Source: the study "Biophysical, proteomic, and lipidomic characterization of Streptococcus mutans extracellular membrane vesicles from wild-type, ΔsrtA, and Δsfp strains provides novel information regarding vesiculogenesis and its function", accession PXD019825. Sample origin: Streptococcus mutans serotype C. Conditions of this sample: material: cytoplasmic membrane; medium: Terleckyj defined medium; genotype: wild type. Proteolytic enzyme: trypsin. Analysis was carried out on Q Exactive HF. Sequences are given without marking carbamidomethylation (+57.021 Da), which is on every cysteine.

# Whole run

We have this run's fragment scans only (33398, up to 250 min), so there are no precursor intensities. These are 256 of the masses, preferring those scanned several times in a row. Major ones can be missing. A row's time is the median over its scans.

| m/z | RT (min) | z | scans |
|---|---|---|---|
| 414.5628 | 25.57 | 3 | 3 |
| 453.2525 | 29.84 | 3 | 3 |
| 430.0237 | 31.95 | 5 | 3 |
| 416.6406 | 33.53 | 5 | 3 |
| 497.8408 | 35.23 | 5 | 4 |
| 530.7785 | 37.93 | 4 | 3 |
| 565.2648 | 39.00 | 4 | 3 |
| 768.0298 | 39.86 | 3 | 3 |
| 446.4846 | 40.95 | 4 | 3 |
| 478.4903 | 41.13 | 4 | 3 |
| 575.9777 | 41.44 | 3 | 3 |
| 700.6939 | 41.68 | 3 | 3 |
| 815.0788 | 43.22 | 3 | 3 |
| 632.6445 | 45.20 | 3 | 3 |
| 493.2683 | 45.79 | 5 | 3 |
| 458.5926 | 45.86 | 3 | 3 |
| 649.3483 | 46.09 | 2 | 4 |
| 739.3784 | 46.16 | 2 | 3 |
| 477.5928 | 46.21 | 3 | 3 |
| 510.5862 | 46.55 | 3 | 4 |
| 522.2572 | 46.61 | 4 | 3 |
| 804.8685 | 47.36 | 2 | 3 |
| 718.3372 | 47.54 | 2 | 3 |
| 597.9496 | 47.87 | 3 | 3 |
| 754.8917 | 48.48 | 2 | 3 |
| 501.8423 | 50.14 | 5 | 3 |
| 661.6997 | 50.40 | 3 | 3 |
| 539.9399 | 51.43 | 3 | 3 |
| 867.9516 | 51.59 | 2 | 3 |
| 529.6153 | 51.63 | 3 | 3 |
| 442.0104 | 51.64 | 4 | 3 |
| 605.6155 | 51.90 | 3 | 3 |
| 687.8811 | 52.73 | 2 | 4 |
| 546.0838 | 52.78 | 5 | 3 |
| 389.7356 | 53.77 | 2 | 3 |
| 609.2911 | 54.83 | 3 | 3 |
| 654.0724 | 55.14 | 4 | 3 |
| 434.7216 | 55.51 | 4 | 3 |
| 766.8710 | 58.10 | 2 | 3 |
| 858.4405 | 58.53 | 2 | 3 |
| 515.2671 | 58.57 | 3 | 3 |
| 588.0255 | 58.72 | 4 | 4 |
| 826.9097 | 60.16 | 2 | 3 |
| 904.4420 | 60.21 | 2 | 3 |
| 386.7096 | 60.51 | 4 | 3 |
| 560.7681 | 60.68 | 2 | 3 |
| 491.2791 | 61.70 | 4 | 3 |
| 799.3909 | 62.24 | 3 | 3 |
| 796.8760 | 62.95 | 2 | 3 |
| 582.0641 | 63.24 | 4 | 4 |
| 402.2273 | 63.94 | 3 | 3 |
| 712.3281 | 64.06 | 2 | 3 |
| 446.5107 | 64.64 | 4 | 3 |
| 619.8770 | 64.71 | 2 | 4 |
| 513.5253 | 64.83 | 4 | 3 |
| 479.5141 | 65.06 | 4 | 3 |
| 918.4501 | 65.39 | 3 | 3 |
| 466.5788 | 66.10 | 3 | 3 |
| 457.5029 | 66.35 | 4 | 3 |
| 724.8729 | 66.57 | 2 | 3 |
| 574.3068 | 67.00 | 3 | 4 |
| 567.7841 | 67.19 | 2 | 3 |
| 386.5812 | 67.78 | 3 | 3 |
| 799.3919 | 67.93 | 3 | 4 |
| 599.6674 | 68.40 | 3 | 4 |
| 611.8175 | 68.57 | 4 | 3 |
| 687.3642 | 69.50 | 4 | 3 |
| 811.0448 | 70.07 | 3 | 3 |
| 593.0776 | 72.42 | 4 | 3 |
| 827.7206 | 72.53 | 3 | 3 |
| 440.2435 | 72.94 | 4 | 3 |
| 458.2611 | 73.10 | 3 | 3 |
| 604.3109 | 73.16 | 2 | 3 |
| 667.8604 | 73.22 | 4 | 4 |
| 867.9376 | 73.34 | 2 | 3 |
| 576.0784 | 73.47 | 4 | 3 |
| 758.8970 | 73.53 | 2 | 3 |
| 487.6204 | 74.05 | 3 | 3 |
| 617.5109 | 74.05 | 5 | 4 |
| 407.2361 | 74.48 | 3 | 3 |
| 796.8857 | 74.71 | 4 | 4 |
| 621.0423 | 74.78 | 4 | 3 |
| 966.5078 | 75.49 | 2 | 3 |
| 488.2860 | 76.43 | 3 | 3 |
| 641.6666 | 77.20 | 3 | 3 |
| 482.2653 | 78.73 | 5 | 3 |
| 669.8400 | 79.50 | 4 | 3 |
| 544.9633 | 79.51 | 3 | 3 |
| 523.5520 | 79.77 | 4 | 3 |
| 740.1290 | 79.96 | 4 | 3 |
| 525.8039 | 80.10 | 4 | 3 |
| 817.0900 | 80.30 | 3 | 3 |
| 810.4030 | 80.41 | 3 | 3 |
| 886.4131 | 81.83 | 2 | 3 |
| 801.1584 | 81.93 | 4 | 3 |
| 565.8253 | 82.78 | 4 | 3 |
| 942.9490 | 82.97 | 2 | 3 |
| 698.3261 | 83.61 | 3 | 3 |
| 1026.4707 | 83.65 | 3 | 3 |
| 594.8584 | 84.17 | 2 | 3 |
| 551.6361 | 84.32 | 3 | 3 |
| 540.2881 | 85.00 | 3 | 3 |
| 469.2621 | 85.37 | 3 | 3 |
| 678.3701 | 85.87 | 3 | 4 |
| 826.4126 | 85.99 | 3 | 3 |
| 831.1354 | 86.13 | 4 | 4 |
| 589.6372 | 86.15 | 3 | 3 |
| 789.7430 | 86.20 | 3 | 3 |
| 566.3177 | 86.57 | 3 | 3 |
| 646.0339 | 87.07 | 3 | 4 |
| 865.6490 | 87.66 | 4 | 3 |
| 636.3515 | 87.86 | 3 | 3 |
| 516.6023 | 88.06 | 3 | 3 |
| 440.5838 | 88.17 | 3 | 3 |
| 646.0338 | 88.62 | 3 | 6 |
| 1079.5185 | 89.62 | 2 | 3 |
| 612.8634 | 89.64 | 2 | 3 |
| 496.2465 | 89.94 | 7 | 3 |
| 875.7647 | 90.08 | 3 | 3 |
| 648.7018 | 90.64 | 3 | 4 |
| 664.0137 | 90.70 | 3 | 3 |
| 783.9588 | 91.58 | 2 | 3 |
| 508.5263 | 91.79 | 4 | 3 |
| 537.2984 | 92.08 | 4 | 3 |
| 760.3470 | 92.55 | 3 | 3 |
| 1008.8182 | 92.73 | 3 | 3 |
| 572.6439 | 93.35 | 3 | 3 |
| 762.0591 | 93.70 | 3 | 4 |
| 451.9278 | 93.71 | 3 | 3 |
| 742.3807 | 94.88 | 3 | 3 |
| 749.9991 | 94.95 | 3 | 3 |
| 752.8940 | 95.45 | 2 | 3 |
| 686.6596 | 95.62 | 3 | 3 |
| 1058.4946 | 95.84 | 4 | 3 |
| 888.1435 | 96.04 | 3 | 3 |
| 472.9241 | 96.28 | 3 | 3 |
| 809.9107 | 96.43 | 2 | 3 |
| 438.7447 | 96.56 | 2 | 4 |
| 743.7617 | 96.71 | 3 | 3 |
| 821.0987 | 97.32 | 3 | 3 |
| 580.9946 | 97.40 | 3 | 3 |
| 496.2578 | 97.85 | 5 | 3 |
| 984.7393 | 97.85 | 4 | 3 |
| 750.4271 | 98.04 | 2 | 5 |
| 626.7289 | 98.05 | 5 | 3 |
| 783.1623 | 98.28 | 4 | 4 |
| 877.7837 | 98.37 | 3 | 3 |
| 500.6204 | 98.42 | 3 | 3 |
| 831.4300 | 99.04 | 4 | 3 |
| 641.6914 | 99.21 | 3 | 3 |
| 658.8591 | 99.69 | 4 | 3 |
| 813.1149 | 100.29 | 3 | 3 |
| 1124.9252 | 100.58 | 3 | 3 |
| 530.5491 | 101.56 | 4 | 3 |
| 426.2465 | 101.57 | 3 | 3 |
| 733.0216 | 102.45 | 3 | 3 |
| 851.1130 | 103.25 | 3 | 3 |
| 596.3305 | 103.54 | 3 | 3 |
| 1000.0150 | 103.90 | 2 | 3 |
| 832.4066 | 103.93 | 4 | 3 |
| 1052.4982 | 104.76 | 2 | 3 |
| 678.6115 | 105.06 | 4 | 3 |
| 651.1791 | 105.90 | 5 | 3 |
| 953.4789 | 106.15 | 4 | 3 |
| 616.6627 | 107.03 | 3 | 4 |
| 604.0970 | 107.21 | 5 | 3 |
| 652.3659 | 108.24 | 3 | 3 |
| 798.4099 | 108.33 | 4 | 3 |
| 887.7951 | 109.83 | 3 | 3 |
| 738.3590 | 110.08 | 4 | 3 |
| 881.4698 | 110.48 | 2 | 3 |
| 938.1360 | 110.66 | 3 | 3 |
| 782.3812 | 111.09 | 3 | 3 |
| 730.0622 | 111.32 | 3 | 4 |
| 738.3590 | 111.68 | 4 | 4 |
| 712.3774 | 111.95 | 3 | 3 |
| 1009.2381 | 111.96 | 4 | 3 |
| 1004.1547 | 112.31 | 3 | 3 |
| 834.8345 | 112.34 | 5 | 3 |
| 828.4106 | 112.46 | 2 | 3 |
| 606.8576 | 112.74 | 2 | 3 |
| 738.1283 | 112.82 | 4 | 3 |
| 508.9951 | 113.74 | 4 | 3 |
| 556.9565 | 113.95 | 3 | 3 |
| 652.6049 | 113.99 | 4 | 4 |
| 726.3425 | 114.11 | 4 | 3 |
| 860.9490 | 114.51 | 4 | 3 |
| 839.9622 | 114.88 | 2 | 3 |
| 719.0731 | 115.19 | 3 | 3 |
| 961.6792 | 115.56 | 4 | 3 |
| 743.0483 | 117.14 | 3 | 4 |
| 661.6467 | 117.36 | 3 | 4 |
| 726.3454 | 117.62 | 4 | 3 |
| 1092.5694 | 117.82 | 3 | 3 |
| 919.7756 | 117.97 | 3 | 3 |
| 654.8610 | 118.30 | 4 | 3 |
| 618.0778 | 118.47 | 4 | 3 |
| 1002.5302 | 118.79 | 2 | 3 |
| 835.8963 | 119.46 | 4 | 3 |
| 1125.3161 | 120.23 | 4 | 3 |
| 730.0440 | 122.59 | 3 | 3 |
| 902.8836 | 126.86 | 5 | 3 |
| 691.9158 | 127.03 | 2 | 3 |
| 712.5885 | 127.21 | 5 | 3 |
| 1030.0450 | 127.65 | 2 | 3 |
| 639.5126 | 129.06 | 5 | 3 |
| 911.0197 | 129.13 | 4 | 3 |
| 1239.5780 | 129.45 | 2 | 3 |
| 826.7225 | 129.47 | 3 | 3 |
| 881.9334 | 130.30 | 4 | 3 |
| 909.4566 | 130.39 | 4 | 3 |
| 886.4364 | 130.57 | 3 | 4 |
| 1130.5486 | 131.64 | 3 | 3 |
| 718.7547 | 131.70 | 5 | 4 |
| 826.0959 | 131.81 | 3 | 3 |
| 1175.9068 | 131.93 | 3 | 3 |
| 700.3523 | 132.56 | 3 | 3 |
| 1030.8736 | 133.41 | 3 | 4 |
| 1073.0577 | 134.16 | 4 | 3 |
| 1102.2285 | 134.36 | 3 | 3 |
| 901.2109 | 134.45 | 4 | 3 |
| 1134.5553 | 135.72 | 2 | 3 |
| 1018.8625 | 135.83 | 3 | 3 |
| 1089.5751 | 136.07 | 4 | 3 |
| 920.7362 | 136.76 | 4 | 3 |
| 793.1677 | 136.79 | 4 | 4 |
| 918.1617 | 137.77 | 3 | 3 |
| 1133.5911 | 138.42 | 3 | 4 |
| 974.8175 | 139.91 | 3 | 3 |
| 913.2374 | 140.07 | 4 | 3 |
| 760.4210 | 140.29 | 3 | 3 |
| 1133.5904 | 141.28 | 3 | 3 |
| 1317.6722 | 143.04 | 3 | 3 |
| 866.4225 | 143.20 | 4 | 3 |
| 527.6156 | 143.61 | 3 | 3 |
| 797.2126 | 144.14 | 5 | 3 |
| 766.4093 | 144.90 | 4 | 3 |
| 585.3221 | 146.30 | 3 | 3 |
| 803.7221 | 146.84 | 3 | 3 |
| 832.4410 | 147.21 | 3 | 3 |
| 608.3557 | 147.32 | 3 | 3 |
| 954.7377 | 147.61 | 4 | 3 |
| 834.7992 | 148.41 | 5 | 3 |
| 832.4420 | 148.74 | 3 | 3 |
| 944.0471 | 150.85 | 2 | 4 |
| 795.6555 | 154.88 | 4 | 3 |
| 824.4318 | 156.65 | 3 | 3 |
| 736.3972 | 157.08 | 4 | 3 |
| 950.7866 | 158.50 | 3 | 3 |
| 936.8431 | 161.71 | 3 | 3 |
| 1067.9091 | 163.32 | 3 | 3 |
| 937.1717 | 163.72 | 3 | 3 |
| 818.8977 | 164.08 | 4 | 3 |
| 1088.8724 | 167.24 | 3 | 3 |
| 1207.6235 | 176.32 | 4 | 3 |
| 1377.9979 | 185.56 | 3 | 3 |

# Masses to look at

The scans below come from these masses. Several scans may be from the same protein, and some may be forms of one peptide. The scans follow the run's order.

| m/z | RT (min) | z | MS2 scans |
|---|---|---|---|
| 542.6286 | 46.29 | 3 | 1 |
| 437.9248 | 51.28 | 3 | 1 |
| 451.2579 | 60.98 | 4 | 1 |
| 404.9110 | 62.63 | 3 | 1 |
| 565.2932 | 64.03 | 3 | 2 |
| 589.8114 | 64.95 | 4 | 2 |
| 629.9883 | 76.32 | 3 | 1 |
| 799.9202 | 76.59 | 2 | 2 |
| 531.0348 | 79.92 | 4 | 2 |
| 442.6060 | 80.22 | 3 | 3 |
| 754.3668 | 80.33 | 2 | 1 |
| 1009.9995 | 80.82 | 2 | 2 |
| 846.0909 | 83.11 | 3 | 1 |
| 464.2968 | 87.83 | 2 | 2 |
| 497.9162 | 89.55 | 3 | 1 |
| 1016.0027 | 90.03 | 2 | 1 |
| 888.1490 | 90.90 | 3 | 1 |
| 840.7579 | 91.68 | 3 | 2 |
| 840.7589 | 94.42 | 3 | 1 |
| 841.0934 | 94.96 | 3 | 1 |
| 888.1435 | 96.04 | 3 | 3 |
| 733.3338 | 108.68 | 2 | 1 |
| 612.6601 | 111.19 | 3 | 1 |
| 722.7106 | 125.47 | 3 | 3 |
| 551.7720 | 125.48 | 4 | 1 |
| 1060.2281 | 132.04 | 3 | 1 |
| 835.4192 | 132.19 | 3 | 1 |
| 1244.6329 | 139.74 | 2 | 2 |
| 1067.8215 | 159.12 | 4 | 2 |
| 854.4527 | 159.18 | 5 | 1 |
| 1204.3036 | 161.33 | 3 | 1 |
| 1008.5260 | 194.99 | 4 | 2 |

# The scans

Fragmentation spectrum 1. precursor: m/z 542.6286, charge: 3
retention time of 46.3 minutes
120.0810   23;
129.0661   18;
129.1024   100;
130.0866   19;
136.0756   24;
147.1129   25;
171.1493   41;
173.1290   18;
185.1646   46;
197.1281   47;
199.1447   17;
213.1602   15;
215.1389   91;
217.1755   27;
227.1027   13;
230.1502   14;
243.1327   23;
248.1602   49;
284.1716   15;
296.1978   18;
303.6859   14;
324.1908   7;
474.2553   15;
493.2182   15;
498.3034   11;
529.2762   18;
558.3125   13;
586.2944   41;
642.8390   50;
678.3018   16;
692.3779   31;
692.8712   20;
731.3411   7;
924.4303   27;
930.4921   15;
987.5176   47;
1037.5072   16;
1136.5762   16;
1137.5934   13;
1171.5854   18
Annotated peaks:
y1 147.11
y2 248.16
y4 474.26
y6 731.34
y9++ 529.28
y10 1171.59
y10++ 586.29
y11++ 642.84
y12++ 692.38
b2 243.13
y1-H2O 129.10
y1-NH3 130.09
y2-H2O 230.15
b3-H2O 324.19
a2 215.14
Potential peptides:
#1 EIVINGLRPCPETK, 0.99
From: ABC transporter ATP-binding protein (IGS65_002335, A0AAX1K3Q0)

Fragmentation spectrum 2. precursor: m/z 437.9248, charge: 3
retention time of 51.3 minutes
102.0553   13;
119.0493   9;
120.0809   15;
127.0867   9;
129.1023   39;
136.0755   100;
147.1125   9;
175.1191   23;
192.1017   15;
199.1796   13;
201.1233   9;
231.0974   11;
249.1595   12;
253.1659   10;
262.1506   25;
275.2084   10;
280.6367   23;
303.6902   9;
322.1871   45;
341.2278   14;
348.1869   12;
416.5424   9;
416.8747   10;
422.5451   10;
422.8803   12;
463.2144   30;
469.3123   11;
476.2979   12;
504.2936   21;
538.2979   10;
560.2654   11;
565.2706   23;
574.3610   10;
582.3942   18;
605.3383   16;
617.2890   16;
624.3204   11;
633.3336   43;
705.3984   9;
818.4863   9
Annotated peaks:
y1 147.11
y4 348.19
y5 463.21
y6 560.27
y6++ 280.64
y7 617.29
b5 469.31
b6 582.39
y1-H2O 129.10
Potential peptides:
#1 GKIIGLLGPN[+0.9840]GSGK, 0.98
From: ABC transporter ATP-binding protein (IGS65_002335, A0AAX1K3Q0)

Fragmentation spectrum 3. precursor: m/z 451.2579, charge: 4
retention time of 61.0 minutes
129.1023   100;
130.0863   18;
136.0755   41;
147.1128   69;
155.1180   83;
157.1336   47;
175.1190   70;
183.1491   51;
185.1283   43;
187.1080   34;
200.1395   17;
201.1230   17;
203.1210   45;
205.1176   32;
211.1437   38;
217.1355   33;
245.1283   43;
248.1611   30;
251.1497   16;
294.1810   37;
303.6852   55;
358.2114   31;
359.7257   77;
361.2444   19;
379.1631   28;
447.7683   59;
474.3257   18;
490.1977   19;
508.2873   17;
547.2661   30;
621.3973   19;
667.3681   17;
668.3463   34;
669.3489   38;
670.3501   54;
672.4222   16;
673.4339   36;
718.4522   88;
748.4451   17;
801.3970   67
Annotated peaks:
y1 147.11
y2 248.16
y3 361.24
y6 748.45
b4 490.20
y1-H2O 129.10
y1-NH3 130.09
Potential peptides:
#1 MTEQLPLLQLHHITK, 0.90
From: ABC transporter ATP-binding protein (IGS65_002335, A0AAX1K3Q0)

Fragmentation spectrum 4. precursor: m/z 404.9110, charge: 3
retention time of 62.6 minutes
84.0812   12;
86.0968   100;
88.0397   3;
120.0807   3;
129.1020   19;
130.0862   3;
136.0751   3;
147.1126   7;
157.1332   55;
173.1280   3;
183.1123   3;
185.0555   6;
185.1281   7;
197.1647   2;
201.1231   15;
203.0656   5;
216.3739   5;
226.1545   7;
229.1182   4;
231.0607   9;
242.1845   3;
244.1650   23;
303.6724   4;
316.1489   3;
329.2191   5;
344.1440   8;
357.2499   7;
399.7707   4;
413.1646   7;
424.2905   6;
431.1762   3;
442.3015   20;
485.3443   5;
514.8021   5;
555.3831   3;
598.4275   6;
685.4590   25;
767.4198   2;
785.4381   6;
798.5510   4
Annotated peaks:
y1 147.11
y2 244.17
y3 357.25
y4 485.34
y5 598.43
y6 685.46
y7 798.55
y7++ 399.77
y9++ 514.80
b2 185.13
y1-H2O 129.10
y1-NH3 130.09
y2-H2O 226.15
a2 157.13
internal-IS-CO 173.13
internal-IS-H2O 183.11
internal-IS 201.12
internal-DD-CO 203.07
internal-LD 229.12
internal-DD 231.06
internal-LK 242.18
internal-DIS 316.15
internal-SLK 329.22
internal-LDD 344.14
internal-DDIS 431.18
internal-ISLK 442.30
K-NH3 immonium 84.08
L/I immonium 86.10
D immonium 88.04
Potential peptides:
#1 ALDDISLKLPK, 0.99
From: ABC transporter ATP-binding protein (IGS65_002335, A0AAX1K3Q0)

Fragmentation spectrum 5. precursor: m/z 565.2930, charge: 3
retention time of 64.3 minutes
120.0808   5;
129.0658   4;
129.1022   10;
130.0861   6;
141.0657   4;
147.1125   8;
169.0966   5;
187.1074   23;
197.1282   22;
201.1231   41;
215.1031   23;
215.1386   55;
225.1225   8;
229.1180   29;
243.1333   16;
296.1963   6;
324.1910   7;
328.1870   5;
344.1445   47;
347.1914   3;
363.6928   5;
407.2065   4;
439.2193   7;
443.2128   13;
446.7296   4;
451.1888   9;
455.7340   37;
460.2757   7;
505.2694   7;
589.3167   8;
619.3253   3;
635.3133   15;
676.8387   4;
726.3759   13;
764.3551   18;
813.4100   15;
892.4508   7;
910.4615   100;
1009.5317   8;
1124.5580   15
Annotated peaks:
y1 147.11
y3 347.19
y4 460.28
y5 589.32
y6 726.38
y6++ 363.69
y7 813.41
y7++ 407.21
y8 910.46
y8++ 455.73
y9 1009.53
y9++ 505.27
y10 1124.56
y11++ 619.33
y12++ 676.84
b2 243.13
y1-H2O 129.10
y1-NH3 130.09
y8-H2O 892.45
y8-H2O++ 446.73
b2-H2O 225.12
b3-H2O 324.19
b4-H2O 439.22
a2 215.14
internal-VD-CO 187.11
internal-VP 197.13
internal-DI-CO 201.12
internal-VD 215.10
internal-DI 229.12
internal-LVD 328.19
internal-DID 344.14
internal-VDID 443.21
internal-PSHELA 635.31
Potential peptides:
#1 ELVDIDVPSHELAEK, 0.99
From: Phenylalanine--tRNA ligase beta subunit (pheT, Q8CWX2)

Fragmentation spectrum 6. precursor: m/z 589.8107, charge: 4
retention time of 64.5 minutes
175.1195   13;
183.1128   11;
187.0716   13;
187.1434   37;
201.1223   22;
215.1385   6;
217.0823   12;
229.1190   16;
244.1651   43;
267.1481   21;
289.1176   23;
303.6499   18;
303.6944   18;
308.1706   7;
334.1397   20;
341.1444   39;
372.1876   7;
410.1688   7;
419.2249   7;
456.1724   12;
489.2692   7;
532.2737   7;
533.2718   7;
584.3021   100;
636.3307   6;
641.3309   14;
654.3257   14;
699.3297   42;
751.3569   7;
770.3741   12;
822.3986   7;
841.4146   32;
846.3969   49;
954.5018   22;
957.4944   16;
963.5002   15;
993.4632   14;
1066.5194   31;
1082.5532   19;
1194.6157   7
Annotated peaks:
y4 489.27
y5 636.33
y6 751.36
y7 822.40
b3 308.17
b12++ 654.33
y3-H2O 372.19
b10-H2O++ 532.27
Potential peptides:
#1 LGHVTAIHDHPELIADFVENK selected as M+1, 0.90
From: Adenosine deaminase (add, Q8DTN8)

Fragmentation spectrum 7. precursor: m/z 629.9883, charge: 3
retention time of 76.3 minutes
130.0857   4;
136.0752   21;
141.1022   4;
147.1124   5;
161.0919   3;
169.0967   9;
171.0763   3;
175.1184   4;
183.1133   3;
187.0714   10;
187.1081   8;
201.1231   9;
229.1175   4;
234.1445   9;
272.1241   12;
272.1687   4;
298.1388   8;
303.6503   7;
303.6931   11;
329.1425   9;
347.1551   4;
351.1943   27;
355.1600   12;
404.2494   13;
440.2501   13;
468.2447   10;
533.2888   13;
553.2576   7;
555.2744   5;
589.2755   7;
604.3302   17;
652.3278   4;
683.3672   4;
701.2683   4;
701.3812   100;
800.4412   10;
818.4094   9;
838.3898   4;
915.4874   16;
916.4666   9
Annotated peaks:
y1 147.11
y2 234.14
y4 404.25
y5 533.29
y6 604.33
y7 701.38
y7++ 351.19
b4 347.16
b6 589.28
y1-NH3 130.09
y7-H2O 683.37
b2-H2O 171.08
b3-H2O 272.12
b4-H2O 329.14
a2 161.09
internal-PA-CO 141.10
internal-PA 169.10
internal-LS-H2O 183.11
internal-EG 187.07
internal-LS 201.12
internal-EV 229.12
internal-PAE 298.14
internal-PAEG 355.16
internal-PAEGL 468.24
internal-PAEGLS 555.27
Potential peptides:
#1 STTGIEVEGVDVPAEGLSK, 0.99
From: Phenylalanine--tRNA ligase beta subunit (pheT, Q8CWX2)

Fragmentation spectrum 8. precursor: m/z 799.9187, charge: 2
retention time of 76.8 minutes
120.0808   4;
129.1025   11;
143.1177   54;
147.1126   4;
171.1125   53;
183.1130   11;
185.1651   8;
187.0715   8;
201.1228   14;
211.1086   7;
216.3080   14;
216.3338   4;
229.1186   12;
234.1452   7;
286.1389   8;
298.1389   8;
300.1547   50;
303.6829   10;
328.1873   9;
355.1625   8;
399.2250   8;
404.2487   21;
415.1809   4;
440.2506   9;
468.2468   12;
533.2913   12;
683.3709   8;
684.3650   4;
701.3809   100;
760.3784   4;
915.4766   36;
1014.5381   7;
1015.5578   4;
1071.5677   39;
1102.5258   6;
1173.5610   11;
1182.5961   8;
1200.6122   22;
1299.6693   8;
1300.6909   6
Relative to scan 7, this peptide measures about 289.12 Da lighter. Shared peaks include scan 7's y1, y2, y4, y5 and y7. Shifted by that mass: that scan's b6 to 300.15 (b3 here).
Annotated peaks:
y1 147.11
y2 234.15
y4 404.25
y5 533.29
y7 701.38
y9 915.48
y10 1014.54
y11 1071.57
y12 1200.61
y13 1299.67
b2 171.11
b3 300.15
b4 399.23
y1-H2O 129.10
y7-H2O 683.37
y12-H2O 1182.60
a2 143.12
internal-LS-H2O 183.11
internal-EG 187.07
internal-LS 201.12
internal-EV-H2O 211.11
internal-EV 229.12
internal-VEG 286.14
internal-PAE 298.14
internal-PAEG 355.16
internal-EVEG 415.18
internal-PAEGL 468.25
Potential peptides:
#1 GIEVEGVDVPAEGLSK, 0.99
From: Phenylalanine--tRNA ligase beta subunit (pheT, Q8CWX2)

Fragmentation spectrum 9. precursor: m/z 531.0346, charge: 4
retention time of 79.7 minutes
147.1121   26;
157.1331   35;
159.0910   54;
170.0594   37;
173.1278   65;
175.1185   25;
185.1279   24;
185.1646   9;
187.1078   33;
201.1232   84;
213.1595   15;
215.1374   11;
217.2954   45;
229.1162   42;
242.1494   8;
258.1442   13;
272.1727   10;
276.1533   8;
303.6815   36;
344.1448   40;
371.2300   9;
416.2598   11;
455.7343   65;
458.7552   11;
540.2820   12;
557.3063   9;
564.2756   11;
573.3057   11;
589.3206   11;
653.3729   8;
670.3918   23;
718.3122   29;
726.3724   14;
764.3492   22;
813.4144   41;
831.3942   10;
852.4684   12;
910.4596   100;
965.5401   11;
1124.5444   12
Against scan 5, the neutral mass is about 427.25 Da heavier. Shared peaks include scan 5's y1, y5, y6, y7, y8, y8++ and y10. Moved by the same mass: that scan's b2 to 670.39 (b5 here).
Annotated peaks:
y1 147.11
y2 276.15
y5 589.32
y6 726.37
y7 813.41
y8 910.46
y8++ 455.73
y10 1124.54
b4 557.31
b5 670.39
y2-H2O 258.14
b4-NH3 540.28
b5-NH3 653.37
a2 272.17
internal-DID 344.14
internal-LKE 371.23
internal-PSHEL 564.28
W immonium 159.09
Potential peptides:
#1 WLKELVDIDVPSHELAEK, 0.99
From: Phenylalanine--tRNA ligase beta subunit (pheT, Q8CWX2)

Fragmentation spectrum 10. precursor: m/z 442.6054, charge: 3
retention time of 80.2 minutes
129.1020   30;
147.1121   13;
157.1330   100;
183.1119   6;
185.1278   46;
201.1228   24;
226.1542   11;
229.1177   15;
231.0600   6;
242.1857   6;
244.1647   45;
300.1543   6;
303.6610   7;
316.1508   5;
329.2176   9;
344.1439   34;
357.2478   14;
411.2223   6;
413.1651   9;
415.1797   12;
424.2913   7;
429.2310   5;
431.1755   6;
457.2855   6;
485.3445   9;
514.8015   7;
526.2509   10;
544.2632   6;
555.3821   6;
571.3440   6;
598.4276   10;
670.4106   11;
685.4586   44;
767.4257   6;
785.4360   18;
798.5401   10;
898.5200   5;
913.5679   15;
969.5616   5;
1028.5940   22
Against scan 4, the neutral mass is about 113.08 Da heavier. The peaks in common include that scan's y1, y2, y3, y4, y5, y6, y7 and y9++.
Annotated peaks:
y1 147.11
y2 244.16
y3 357.25
y4 485.34
y5 598.43
y6 685.46
y7 798.54
y8 913.57
y8++ 457.29
y9 1028.59
y9++ 514.80
y10++ 571.34
b2 185.13
b9 969.56
y1-H2O 129.10
y2-H2O 226.15
a2 157.13
internal-IS-H2O 183.11
internal-IS 201.12
internal-LD 229.12
internal-DD 231.06
internal-LK 242.19
internal-ALD 300.15
internal-DIS 316.15
internal-SLK 329.22
internal-LDD 344.14
internal-ALDD 415.18
internal-DISL 429.23
internal-DDIS 431.18
Potential peptides:
#1 LALDDISLKLPK, 0.99
From: ABC transporter ATP-binding protein (IGS65_002335, A0AAX1K3Q0)

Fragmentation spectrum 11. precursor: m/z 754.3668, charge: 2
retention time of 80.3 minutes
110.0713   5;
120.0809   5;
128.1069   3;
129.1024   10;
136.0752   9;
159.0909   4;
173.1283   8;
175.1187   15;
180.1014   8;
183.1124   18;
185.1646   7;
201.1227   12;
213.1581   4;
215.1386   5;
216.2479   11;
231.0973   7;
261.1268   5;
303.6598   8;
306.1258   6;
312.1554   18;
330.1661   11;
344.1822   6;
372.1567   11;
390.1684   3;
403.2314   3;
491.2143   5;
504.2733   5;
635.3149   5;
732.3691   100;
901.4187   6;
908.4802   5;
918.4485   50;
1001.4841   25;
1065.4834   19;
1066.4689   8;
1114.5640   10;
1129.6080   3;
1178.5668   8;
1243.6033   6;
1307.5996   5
Annotated peaks:
y1 175.12
y3 403.23
y4 504.27
y5 635.31
y6 732.37
y7 918.45
y8 1065.48
y9 1178.57
y10 1307.60
b2 201.12
b3 330.17
y7-NH3 901.42
y8-CH4SO 1001.48
y9-CH4SO 1114.56
y10-CH4SO 1243.60
b2-H2O 183.11
b3-H2O 312.16
a2 173.13
internal-TE 231.10
internal-LM[+15.9949] 261.13
internal-TEL 344.18
internal-ELM[+15.9949]-H2O 372.16
internal-ELM[+15.9949] 390.17
internal-TELM[+15.9949] 491.21
W immonium 159.09
Potential peptides:
#1 VTELM[+15.9949]WPMTVER, 0.99
From: a variant or close relative of Phenylalanine--tRNA ligase beta subunit (pheT, Q8CWX2)

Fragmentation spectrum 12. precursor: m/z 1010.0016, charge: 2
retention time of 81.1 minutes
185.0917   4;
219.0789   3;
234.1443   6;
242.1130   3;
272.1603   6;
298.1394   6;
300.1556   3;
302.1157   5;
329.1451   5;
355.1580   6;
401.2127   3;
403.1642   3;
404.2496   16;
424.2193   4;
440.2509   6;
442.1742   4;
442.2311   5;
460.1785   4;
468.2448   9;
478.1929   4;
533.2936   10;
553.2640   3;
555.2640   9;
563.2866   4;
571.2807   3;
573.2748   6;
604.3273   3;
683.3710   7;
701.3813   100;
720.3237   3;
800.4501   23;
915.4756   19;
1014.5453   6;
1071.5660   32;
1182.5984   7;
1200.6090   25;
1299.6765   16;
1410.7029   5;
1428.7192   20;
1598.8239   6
Compared with scan 7, the neutral mass is about 131.05 Da heavier. Shared peaks include scan 7's y2, y4, y5, y6 and y7. Shifted by that mass: that scan's b4 to 478.19 (b5 here), b6 to 720.32 (b7 here).
Annotated peaks:
y2 234.14
y4 404.25
y5 533.29
y6 604.33
y7 701.38
y8 800.45
y9 915.48
y10 1014.55
y11 1071.57
y12 1200.61
y13 1299.68
y14 1428.72
y16 1598.82
b2 219.08
b5 478.19
b7 720.32
y7-H2O 683.37
y12-H2O 1182.60
y14-H2O 1410.70
b3-H2O 302.12
b4-H2O 403.16
b6-H2O 573.27
internal-TGI 272.16
internal-PAE 298.14
internal-GIE 300.16
internal-PAEG 355.16
internal-PAEGL 468.24
Potential peptides:
#1 MSTTGIEVEGVDVPAEGLSK, 0.99
From: Phenylalanine--tRNA ligase beta subunit (pheT, Q8CWX2)

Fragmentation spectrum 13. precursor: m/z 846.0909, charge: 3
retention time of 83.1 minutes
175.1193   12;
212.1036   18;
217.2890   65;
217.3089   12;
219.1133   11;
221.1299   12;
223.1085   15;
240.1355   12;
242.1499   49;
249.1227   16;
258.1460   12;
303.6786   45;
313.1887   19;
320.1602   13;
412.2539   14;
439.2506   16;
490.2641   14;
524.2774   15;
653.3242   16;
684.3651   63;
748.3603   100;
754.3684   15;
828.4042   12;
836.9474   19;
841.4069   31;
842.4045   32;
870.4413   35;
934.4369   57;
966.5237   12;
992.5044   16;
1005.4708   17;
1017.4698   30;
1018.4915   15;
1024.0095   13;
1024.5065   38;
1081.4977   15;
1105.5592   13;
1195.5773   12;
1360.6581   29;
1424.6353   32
Annotated peaks:
y1 175.12
y6 748.36
y7 934.44
y8 1081.50
y11 1424.64
y17++ 1024.01
b3 242.15
b5 490.26
y6-CH4SO 684.37
y7-CH4SO 870.44
y11-CH4SO 1360.66
internal-PSK 313.19
internal-AFT 320.16
internal-PSKV 412.25
Potential peptides:
#1 AVAFTPNPSKVTELM[+15.9949]WPM[+15.9949]TVER, 0.90
From: a variant or close relative of Phenylalanine--tRNA ligase beta subunit (pheT, Q8CWX2)

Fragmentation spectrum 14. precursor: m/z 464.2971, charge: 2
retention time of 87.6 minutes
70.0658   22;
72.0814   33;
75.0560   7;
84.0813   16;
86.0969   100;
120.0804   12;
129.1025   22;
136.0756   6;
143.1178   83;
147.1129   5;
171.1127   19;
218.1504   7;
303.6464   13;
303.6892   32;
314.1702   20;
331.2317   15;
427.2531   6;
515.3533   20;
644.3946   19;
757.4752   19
Annotated peaks:
y1 147.11
y2 218.15
y3 331.23
y5 515.35
y6 644.39
y7 757.48
b2 171.11
y1-H2O 129.10
a2 143.12
internal-LEA 314.17
internal-ILEA 427.25
K-NH3 immonium 84.08
L/I immonium 86.10
Potential peptides:
#1 GILEAILAK, 0.99
From: a variant or close relative of Phenylalanine--tRNA ligase beta subunit (pheT, Q8CWX2)

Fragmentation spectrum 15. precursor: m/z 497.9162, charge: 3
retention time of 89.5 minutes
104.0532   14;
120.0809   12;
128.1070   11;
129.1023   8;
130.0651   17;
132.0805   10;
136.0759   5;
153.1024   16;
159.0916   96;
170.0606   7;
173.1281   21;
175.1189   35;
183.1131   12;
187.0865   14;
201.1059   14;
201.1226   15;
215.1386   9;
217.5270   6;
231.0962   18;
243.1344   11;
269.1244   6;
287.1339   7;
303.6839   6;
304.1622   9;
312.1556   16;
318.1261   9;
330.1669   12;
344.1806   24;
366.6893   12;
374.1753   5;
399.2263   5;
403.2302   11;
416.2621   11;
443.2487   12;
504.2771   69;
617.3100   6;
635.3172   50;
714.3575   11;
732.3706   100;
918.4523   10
Compared with scan 11, this peptide measures about 15.99 Da lighter. Shared peaks include that scan's b2, b3, y1, y3, y4, y5, y6 and y7.
Annotated peaks:
y1 175.12
y2 304.16
y3 403.23
y4 504.28
y5 635.32
y6 732.37
y6++ 366.69
y7 918.45
b2 201.12
b3 330.17
b4 443.25
y2-NH3 287.13
y5-H2O 617.31
y6-H2O 714.36
b2-H2O 183.11
b3-H2O 312.16
a2 173.13
internal-EL-CO 215.14
internal-TE 231.10
internal-EL 243.13
internal-MW 318.13
internal-TEL 344.18
internal-ELM 374.18
M immonium 104.05
W immonium 159.09
Potential peptides:
#1 VTELMWPMTVER, 0.99
From: a variant or close relative of Phenylalanine--tRNA ligase beta subunit (pheT, Q8CWX2)

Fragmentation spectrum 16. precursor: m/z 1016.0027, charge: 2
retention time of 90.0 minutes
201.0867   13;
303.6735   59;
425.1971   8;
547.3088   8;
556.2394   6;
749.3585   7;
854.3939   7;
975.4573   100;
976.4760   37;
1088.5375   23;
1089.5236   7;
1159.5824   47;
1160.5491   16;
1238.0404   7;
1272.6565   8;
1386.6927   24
Annotated peaks:
y5 547.31
y7 749.36
y9 975.46
y10 1088.54
y11 1159.58
y12 1272.66
y13 1386.69
b4-H2O 425.20
b5-H2O 556.24
b8-H2O 854.39
internal-AE 201.09
Potential peptides:
#1 ELAEMANIALPESDSELAK, 0.90
From: Adenosine deaminase (add, Q8DTN8)

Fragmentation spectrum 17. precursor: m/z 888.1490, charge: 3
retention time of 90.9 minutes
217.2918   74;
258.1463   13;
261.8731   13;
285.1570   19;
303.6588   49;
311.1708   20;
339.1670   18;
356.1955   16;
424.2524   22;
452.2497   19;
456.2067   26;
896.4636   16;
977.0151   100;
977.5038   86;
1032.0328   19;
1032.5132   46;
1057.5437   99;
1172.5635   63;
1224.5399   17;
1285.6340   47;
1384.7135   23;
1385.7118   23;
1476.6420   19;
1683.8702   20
Annotated peaks:
y9 1057.54
y10 1172.56
y11 1285.63
y12 1384.71
y15 1683.87
y18++ 977.02
b4 356.20
y19-H2O++ 1032.03
y19-NH3++ 1032.51
b4-NH3 339.17
b5-NH3 452.25
internal-NGL 285.16
internal-PTAGE 456.21
y12 iso1 1385.71
Potential peptides:
#1 LANGLLQPTAGEIVIN[+0.9840]GLRPCPETK, 0.90
From: ABC transporter ATP-binding protein (IGS65_002335, A0AAX1K3Q0)

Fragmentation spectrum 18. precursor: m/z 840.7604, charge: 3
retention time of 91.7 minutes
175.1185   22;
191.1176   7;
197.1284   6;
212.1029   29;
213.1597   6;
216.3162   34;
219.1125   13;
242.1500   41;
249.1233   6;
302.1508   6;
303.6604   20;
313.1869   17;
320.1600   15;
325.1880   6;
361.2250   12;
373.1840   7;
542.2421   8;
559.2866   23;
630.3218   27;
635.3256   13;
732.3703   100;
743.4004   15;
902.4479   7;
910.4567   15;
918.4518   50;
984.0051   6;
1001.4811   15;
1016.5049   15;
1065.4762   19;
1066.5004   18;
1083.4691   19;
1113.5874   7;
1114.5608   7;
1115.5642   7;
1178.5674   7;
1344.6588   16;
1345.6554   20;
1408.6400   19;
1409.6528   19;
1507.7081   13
Relative to scan 13, this peptide measures about 15.99 Da lighter. Shared peaks include scan 13's b3 and y1. Moved by the same mass: scan 13's y6 to 732.37, y7 to 918.45, y11 to 1408.64.
Annotated peaks:
y1 175.12
y5 635.33
y6 732.37
y7 918.45
y8 1065.48
y9 1178.57
y11 1408.64
y12 1507.71
y15++ 910.46
b3 242.15
y8-CH4SO 1001.48
y11-CH4SO 1344.66
internal-AF-CO 191.12
internal-PN 212.10
internal-AF 219.11
internal-FT 249.12
internal-AFT-H2O 302.15
internal-PSK 313.19
internal-AFT 320.16
y11-CH4SO iso1 1345.66
y11 iso1 1409.65
Potential peptides:
#1 AVAFTPNPSKVTELM[+15.9949]WPMTVER, 0.90
From: a variant or close relative of Phenylalanine--tRNA ligase beta subunit (pheT, Q8CWX2)

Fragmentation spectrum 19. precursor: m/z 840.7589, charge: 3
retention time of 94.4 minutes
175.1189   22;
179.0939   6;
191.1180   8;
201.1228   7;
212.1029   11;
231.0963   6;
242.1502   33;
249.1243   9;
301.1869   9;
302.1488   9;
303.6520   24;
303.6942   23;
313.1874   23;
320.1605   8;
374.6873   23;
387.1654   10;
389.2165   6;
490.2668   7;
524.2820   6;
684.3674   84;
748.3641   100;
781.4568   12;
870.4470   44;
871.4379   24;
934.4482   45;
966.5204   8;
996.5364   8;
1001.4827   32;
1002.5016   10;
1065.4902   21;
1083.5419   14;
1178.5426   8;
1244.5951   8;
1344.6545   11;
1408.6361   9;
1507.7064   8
Same precursor as scan 18, but 3 min later. A modification may sit on another residue here, which would move the fragments between the two sites. Recurring here: that scan's b3, y1, y8, y11 and y12.
Annotated peaks:
y1 175.12
y6 748.36
y6++ 374.69
y7 934.45
y8 1065.49
y11 1408.64
y12 1507.71
b3 242.15
b4 389.22
b5 490.27
y6-CH4SO 684.37
y7-CH4SO 870.45
y8-CH4SO 1001.48
y11-CH4SO 1344.65
internal-AFT-H2O 302.15
internal-PSK 313.19
internal-AFT 320.16
internal-PNPSK 524.28
Potential peptides:
#1 AVAFTPNPSKVTELMWPM[+15.9949]TVER, 0.90
From: a variant or close relative of Phenylalanine--tRNA ligase beta subunit (pheT, Q8CWX2)

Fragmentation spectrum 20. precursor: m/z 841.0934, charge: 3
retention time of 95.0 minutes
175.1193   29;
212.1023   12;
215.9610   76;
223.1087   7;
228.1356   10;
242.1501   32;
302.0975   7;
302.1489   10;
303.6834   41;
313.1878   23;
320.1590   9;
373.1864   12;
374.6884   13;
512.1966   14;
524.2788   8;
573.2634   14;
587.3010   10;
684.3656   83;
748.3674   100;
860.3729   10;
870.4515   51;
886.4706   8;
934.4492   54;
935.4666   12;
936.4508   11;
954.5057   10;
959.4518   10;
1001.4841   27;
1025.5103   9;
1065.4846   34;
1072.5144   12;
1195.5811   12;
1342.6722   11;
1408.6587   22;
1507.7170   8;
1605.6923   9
Annotated peaks:
y1 175.12
y6 748.37
y6++ 374.69
y7 934.45
y8 1065.48
y11 1408.66
y12 1507.72
b3 242.15
y6-CH4SO 684.37
y7-CH4SO 870.45
y8-CH4SO 1001.48
internal-AFT-H2O 302.15
internal-PSK 313.19
internal-AFT 320.16
Potential peptides:
#1 AVAFTPNPSKVTELMWPM[+15.9949]TVER selected as M+1, 0.90
From: a variant or close relative of Phenylalanine--tRNA ligase beta subunit (pheT, Q8CWX2)

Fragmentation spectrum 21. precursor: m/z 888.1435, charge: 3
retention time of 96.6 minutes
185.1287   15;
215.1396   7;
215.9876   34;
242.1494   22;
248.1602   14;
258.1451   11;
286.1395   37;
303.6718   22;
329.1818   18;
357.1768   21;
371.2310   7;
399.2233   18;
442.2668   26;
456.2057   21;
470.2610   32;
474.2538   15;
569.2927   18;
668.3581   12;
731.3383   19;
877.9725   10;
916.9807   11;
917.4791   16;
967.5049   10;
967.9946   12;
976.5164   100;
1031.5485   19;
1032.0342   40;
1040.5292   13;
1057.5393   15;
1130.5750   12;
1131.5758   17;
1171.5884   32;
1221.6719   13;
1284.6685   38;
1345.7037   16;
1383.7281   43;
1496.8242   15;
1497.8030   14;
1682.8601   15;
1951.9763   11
Relative to scan 1, this peptide measures about 1036.54 Da heavier. The peaks in common include scan 1's y2, y4, y6 and y10.
Annotated peaks:
y2 248.16
y4 474.25
y6 731.34
y9 1057.54
y10 1171.59
y11 1284.67
y12 1383.73
y13 1496.82
y18++ 976.52
b2 185.13
b4 357.18
b5 470.26
y18-H2O++ 967.50
y18-NH3++ 967.99
y19-H2O++ 1031.55
y19-NH3++ 1032.03
a4 329.18
a5 442.27
internal-LQ 242.15
internal-N[+0.9840]GL 286.14
internal-N[+0.9840]GLL 399.22
internal-PTAGE 456.21
internal-PTAGEI 569.29
Potential peptides:
#1 LAN[+0.9840]GLLQPTAGEIVINGLRPCPETK, 0.95
From: ABC transporter ATP-binding protein (IGS65_002335, A0AAX1K3Q0)

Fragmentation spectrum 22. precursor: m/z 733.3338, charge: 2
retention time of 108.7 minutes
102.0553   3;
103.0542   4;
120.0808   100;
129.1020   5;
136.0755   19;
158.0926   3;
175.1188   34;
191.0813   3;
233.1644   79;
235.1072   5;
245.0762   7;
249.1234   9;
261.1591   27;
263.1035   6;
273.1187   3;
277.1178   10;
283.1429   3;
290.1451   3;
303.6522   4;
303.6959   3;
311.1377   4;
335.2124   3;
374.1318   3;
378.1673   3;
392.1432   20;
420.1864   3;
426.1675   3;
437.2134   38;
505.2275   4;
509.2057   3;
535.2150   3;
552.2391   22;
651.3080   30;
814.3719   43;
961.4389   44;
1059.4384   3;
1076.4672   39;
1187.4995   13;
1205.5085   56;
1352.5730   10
Annotated peaks:
y1 175.12
y2 290.15
y3 437.21
y4 552.24
y5 651.31
y6 814.37
y7 961.44
y8 1076.47
y9 1205.51
y10 1352.57
b2 261.16
b4 505.23
y1-NH3 158.09
y2-NH3 273.12
y3-NH3 420.19
y4-NH3 535.22
y8-NH3 1059.44
y9-H2O 1187.50
a2 233.16
internal-DF-CO 235.11
internal-ED 245.08
internal-FE-CO 249.12
internal-DF 263.10
internal-FE 277.12
internal-FY-CO 283.14
internal-FY 311.14
internal-FED-H2O 374.13
internal-YVD 378.17
internal-FED 392.14
internal-DFY 426.17
E immonium 102.06
F immonium 120.08
Y immonium 136.08
Potential peptides:
#1 LFEDFYVDFDR, 0.99
From: ABC transporter ATP-binding protein (IGS65_002335, A0AAX1K3Q0)

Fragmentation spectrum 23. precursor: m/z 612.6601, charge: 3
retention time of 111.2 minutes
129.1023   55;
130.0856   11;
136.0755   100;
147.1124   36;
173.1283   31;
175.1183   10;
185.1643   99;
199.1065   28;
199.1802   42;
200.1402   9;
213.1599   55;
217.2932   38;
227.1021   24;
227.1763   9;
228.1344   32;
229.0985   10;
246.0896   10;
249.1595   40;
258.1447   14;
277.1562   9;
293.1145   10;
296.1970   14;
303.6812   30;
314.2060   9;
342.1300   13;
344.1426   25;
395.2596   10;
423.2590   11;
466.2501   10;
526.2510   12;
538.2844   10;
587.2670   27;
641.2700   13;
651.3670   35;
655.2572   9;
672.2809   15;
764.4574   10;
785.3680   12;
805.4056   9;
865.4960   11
Annotated peaks:
y1 147.11
y3 423.26
y4 538.28
y5 651.37
y6 764.46
y7 865.50
b2 213.16
b3 314.21
y1-H2O 129.10
y1-NH3 130.09
b3-H2O 296.20
b4-H2O 395.26
a2 185.16
internal-PE-CO 199.11
internal-LL-CO 199.18
internal-PE 227.10
internal-LL 227.18
internal-YL-CO 249.16
internal-YL 277.16
internal-PED 342.13
Y immonium 136.08
Potential peptides:
#1 LVTVPEDSETLLDYLK selected as M+1, 0.99
From: Adenosine deaminase (add, Q8DTN8)

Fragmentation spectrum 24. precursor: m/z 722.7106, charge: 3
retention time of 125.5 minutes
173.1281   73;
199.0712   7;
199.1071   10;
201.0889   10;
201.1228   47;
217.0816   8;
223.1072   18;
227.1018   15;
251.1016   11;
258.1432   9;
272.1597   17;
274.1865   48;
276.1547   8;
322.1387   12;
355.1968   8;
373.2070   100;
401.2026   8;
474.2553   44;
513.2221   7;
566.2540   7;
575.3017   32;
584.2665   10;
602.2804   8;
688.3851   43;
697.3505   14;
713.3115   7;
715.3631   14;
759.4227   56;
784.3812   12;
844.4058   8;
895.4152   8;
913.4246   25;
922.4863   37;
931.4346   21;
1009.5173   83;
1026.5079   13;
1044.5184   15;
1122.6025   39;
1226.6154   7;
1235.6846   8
Annotated peaks:
y2 276.15
y3 373.21
y4 474.26
y5 575.30
y6 688.39
y7 759.42
y8 922.49
y9 1009.52
y10 1122.60
y11 1235.68
b2 201.12
b3 272.16
b4 401.20
b7 602.28
b8 715.36
b10 931.43
b11 1044.52
y2-H2O 258.14
y3-H2O 355.20
b7-H2O 584.27
b8-H2O 697.35
b9-H2O 784.38
b10-H2O 913.42
b11-H2O 1026.51
b13-H2O 1226.62
a2 173.13
internal-SE-H2O 199.07
internal-TP 199.11
internal-SE 217.08
internal-SY-CO 223.11
internal-PE 227.10
internal-SY 251.10
internal-SYA 322.14
Potential peptides:
#1 SLAEGSGLSEIISYALTTPEK, 0.99
From: a variant or close relative of Phenylalanine--tRNA ligase beta subunit (pheT, Q8CWX2)

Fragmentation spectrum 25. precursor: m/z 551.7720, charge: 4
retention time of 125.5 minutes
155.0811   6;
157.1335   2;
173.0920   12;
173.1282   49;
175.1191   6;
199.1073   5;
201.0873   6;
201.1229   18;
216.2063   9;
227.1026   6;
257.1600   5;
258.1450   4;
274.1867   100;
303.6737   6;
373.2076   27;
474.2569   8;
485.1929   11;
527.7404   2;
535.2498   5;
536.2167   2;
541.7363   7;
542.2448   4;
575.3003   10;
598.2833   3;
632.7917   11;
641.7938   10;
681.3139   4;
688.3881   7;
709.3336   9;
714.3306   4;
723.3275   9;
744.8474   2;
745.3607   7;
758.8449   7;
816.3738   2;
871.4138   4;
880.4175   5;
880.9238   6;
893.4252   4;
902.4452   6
Annotated peaks:
y3 373.21
y4 474.26
y5 575.30
y6 688.39
y13++ 745.36
y17++ 902.45
b2 201.12
y2-H2O 258.15
y17-H2O++ 893.43
a2 173.13
Potential peptides:
#1 SLAEGSGLSEIISYALTTPEK and a calcium ion in place of two protons (+37.947 Da), position not fixed by the fragments, 0.40
From: a variant or close relative of Phenylalanine--tRNA ligase beta subunit (pheT, Q8CWX2), if the peptide is right

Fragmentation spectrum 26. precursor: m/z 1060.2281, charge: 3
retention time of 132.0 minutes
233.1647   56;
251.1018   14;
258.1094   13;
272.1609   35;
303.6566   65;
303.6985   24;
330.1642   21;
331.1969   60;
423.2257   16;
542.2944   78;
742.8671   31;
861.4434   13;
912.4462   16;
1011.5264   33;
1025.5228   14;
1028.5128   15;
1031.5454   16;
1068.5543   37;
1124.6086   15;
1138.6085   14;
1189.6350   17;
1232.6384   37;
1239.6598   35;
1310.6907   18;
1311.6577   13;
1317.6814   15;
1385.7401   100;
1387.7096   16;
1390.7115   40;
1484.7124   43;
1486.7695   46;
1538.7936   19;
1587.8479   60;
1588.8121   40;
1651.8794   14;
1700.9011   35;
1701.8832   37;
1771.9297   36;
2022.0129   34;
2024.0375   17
Compared with scan 24, the neutral mass is about 1012.55 Da heavier. Shared peaks include scan 24's b3. Moved by the same mass: scan 24's y3 to 1385.74 (y13 here), y5 to 1587.85 (y15 here), y6 to 1700.90 (y16 here).
Annotated peaks:
y3 331.20
y5 542.29
y8 861.44
y10 1031.55
y13 1385.74
y14 1486.77
y15 1587.85
y16 1700.90
y17 1771.93
y19++ 1011.53
y21++ 1124.61
y23++ 1232.64
y25++ 1317.68
b3 272.16
b26-NH3++ 1310.69
internal-SY 251.10
internal-AEG 258.11
internal-LSE 330.16
Potential peptides:
#1 SLAEGSGLSEIISYALTTPEKAVAFTPNPSK, 0.90
From: a variant or close relative of Phenylalanine--tRNA ligase beta subunit (pheT, Q8CWX2)

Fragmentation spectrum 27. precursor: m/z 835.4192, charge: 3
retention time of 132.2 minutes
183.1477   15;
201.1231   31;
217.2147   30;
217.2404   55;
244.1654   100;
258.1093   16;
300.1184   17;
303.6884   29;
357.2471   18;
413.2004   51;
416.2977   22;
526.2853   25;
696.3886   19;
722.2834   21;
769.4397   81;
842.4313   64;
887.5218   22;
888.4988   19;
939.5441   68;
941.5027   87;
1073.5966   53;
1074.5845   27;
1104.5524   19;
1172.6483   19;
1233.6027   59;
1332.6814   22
Annotated peaks:
y2 244.17
y3 357.25
y7 769.44
y9 939.54
b7 722.28
internal-PDS 300.12
internal-LPDS 413.20
internal-PDSII 526.29
Potential peptides:
#1 GMESLGM[+15.9949]ICSLQELGLPDSIIPK, 0.30
#2 GM[+15.9949]ESLGMICSLQELGLPDSIIPK, 0.30
From: Phenylalanine--tRNA ligase beta subunit (pheT, Q8CWX2), if the peptide is right

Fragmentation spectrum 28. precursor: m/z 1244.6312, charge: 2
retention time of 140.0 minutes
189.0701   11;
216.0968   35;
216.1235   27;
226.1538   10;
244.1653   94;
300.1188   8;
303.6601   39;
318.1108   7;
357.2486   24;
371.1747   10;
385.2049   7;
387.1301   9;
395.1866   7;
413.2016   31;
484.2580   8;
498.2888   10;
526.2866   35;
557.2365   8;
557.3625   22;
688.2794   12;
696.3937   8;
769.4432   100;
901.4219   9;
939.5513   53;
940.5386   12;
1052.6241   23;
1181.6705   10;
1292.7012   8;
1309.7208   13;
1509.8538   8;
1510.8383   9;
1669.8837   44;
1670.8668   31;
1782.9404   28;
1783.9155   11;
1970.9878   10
Annotated peaks:
y2 244.17
y3 357.25
y5 557.36
y7 769.44
y9 939.55
y10 1052.62
y11 1181.67
y12 1309.72
y14 1509.85
y15 1669.88
y16 1782.94
b2 189.07
b3 318.11
y2-H2O 226.15
y12-NH3 1292.70
b4-H2O 387.13
b6-H2O 557.24
b7-H2O 688.28
internal-PDS 300.12
internal-LPDS 413.20
internal-PDSII 526.29
Potential peptides:
#1 GMESLGMICSLQELGLPDSIIPK, 0.99
From: Phenylalanine--tRNA ligase beta subunit (pheT, Q8CWX2)

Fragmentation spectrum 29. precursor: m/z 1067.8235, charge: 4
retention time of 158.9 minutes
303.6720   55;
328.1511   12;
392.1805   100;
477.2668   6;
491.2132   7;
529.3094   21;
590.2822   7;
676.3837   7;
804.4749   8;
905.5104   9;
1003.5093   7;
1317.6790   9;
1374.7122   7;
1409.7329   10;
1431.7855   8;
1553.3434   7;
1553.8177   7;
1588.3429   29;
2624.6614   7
Annotated peaks:
y5 529.31
y6 676.38
y7 804.47
y8 905.51
y12 1409.73
b3 392.18
internal-PET 328.15
internal-PETY 491.21
internal-PETYV 590.28
Potential peptides:
#1 LYDIPETYVAELNLNALEAALKSDLVFEDITKFPAVSR, 0.60
From: a variant or close relative of Phenylalanine--tRNA ligase beta subunit (pheT, Q8CWX2), if the peptide is right

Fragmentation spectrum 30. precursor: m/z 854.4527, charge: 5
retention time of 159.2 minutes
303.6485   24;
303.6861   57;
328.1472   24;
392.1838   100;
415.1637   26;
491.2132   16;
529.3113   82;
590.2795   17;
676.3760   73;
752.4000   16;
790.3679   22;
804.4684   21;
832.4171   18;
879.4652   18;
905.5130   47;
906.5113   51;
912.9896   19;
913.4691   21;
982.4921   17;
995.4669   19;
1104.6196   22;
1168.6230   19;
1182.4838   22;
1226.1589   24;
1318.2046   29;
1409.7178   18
Annotated peaks:
y5 529.31
y6 676.38
y7 804.47
y8 905.51
y12 1409.72
y21++ 1168.62
b3 392.18
b7 832.42
b8 995.47
internal-PET 328.15
internal-PETY 491.21
internal-PETYV 590.28
y8 iso1 906.51
Potential peptides:
#1 LYDIPETYVAELNLNALEAALKSDLVFEDITKFPAVSR, 0.60
From: a variant or close relative of Phenylalanine--tRNA ligase beta subunit (pheT, Q8CWX2), if the peptide is right

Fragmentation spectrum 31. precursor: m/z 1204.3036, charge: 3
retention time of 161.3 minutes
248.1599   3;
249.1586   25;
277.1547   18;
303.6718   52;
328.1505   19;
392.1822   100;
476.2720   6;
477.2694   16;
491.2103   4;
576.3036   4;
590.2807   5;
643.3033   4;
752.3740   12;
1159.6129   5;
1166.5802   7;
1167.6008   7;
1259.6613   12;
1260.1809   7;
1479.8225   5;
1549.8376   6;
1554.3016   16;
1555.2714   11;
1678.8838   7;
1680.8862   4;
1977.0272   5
Annotated peaks:
y2 248.16
y4 476.27
y6 752.37
y10 1166.58
y14 1549.84
y15 1678.88
y18 1977.03
b2 277.15
b3 392.18
a2 249.16
internal-PET 328.15
internal-PETY 491.21
internal-PETYV 590.28
Potential peptides:
#1 LYDIPETYVAELNLNALEAALKSDLVFEDITK, 0.90
From: a variant or close relative of Phenylalanine--tRNA ligase beta subunit (pheT, Q8CWX2)

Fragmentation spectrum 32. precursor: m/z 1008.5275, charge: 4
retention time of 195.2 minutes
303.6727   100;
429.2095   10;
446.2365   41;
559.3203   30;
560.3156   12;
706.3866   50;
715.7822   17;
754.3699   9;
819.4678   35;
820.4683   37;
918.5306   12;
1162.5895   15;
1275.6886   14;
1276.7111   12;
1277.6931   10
Annotated peaks:
y4 446.24
y5 559.32
y6 706.39
y7 819.47
y8 918.53
y10 1162.59
y11 1275.69
y4-NH3 429.21
y7 iso1 820.47
Potential peptides:
#1 TIINNYSEDASVLISTHLISDIEQVLDEVIFINQGK, 0.60
From: ABC transporter ATP-binding protein (IGS65_002335, A0AAX1K3Q0), if the peptide is right

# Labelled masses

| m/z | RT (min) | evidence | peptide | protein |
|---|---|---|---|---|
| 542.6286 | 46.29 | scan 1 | EIVINGLRPCPETK | ABC transporter ATP-binding protein (A0AAX1K3Q0) |
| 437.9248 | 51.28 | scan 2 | GKIIGLLGPN[+0.9840]GSGK | ABC transporter ATP-binding protein (A0AAX1K3Q0) |
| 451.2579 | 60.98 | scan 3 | MTEQLPLLQLHHITK | ABC transporter ATP-binding protein (A0AAX1K3Q0) |
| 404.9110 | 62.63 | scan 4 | ALDDISLKLPK | ABC transporter ATP-binding protein (A0AAX1K3Q0) |
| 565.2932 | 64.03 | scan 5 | ELVDIDVPSHELAEK | pheT |
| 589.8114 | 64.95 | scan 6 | LGHVTAIHDHPELIADFVENK selected as M+1 | add |
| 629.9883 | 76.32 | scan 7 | STTGIEVEGVDVPAEGLSK | pheT |
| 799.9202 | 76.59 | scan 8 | GIEVEGVDVPAEGLSK | pheT |
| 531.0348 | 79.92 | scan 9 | WLKELVDIDVPSHELAEK | pheT |
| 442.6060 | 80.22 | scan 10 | LALDDISLKLPK | ABC transporter ATP-binding protein (A0AAX1K3Q0) |
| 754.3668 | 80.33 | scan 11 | VTELM[+15.9949]WPMTVER | a variant or close relative of pheT |
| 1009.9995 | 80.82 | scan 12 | MSTTGIEVEGVDVPAEGLSK | pheT |
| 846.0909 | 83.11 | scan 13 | AVAFTPNPSKVTELM[+15.9949]WPM[+15.9949]TVER | a variant or close relative of pheT |
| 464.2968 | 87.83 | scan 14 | GILEAILAK | a variant or close relative of pheT |
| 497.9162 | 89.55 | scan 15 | VTELMWPMTVER | a variant or close relative of pheT |
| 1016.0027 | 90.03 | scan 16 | ELAEMANIALPESDSELAK | add |
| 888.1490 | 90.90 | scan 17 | LANGLLQPTAGEIVIN[+0.9840]GLRPCPETK | ABC transporter ATP-binding protein (A0AAX1K3Q0) |
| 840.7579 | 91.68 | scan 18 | AVAFTPNPSKVTELM[+15.9949]WPMTVER | a variant or close relative of pheT |
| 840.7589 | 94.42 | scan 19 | AVAFTPNPSKVTELMWPM[+15.9949]TVER | a variant or close relative of pheT |
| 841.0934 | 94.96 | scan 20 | AVAFTPNPSKVTELMWPM[+15.9949]TVER selected as M+1 | a variant or close relative of pheT |
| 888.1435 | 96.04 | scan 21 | LAN[+0.9840]GLLQPTAGEIVINGLRPCPETK | ABC transporter ATP-binding protein (A0AAX1K3Q0) |
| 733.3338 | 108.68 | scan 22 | LFEDFYVDFDR | ABC transporter ATP-binding protein (A0AAX1K3Q0) |
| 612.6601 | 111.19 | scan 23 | LVTVPEDSETLLDYLK selected as M+1 | add |
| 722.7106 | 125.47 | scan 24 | SLAEGSGLSEIISYALTTPEK | a variant or close relative of pheT |
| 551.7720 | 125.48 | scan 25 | SLAEGSGLSEIISYALTTPEK with a calcium ion in place of two protons (+37.947 Da); the site is not settled (only a guess) | a variant or close relative of pheT, if the peptide is right |
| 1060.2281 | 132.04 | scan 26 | SLAEGSGLSEIISYALTTPEKAVAFTPNPSK | a variant or close relative of pheT |
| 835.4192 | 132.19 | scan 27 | GMESLGM[+15.9949]ICSLQELGLPDSIIPK (only a guess) | pheT, if the peptide is right |
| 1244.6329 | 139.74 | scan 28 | GMESLGMICSLQELGLPDSIIPK | pheT |
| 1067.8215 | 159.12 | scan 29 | LYDIPETYVAELNLNALEAALKSDLVFEDITKFPAVSR (uncertain) | a variant or close relative of pheT, if the peptide is right |
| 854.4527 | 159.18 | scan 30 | LYDIPETYVAELNLNALEAALKSDLVFEDITKFPAVSR (uncertain) | a variant or close relative of pheT, if the peptide is right |
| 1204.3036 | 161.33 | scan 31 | LYDIPETYVAELNLNALEAALKSDLVFEDITK | a variant or close relative of pheT |
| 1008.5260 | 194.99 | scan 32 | TIINNYSEDASVLISTHLISDIEQVLDEVIFINQGK (uncertain) | ABC transporter ATP-binding protein (A0AAX1K3Q0), if the peptide is right |

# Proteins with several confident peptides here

- Scans 1, 2, 3, 4, 10, 17, 21 and 22: 7 peptides of ABC transporter ATP-binding protein (IGS65_002335, A0AAX1K3Q0). These scans cover residues 1-15, 21-46, 52-76 and 100-110 of its 235 residues. Scan 32 may belong here too.
- Scans 5, 7, 8, 9, 11, 12, 13, 14, 15, 18, 19, 20, 24, 26, 28 and 31: 12 peptides of Phenylalanine--tRNA ligase beta subunit (pheT, Q8CWX2) or of its close relatives. Scans 25, 27, 29 and 30 may belong here too.
- Scans 6, 16 and 23: 3 peptides of Adenosine deaminase (add, Q8DTN8). These scans cover residues 39-73 and 230-250 of its 349 residues.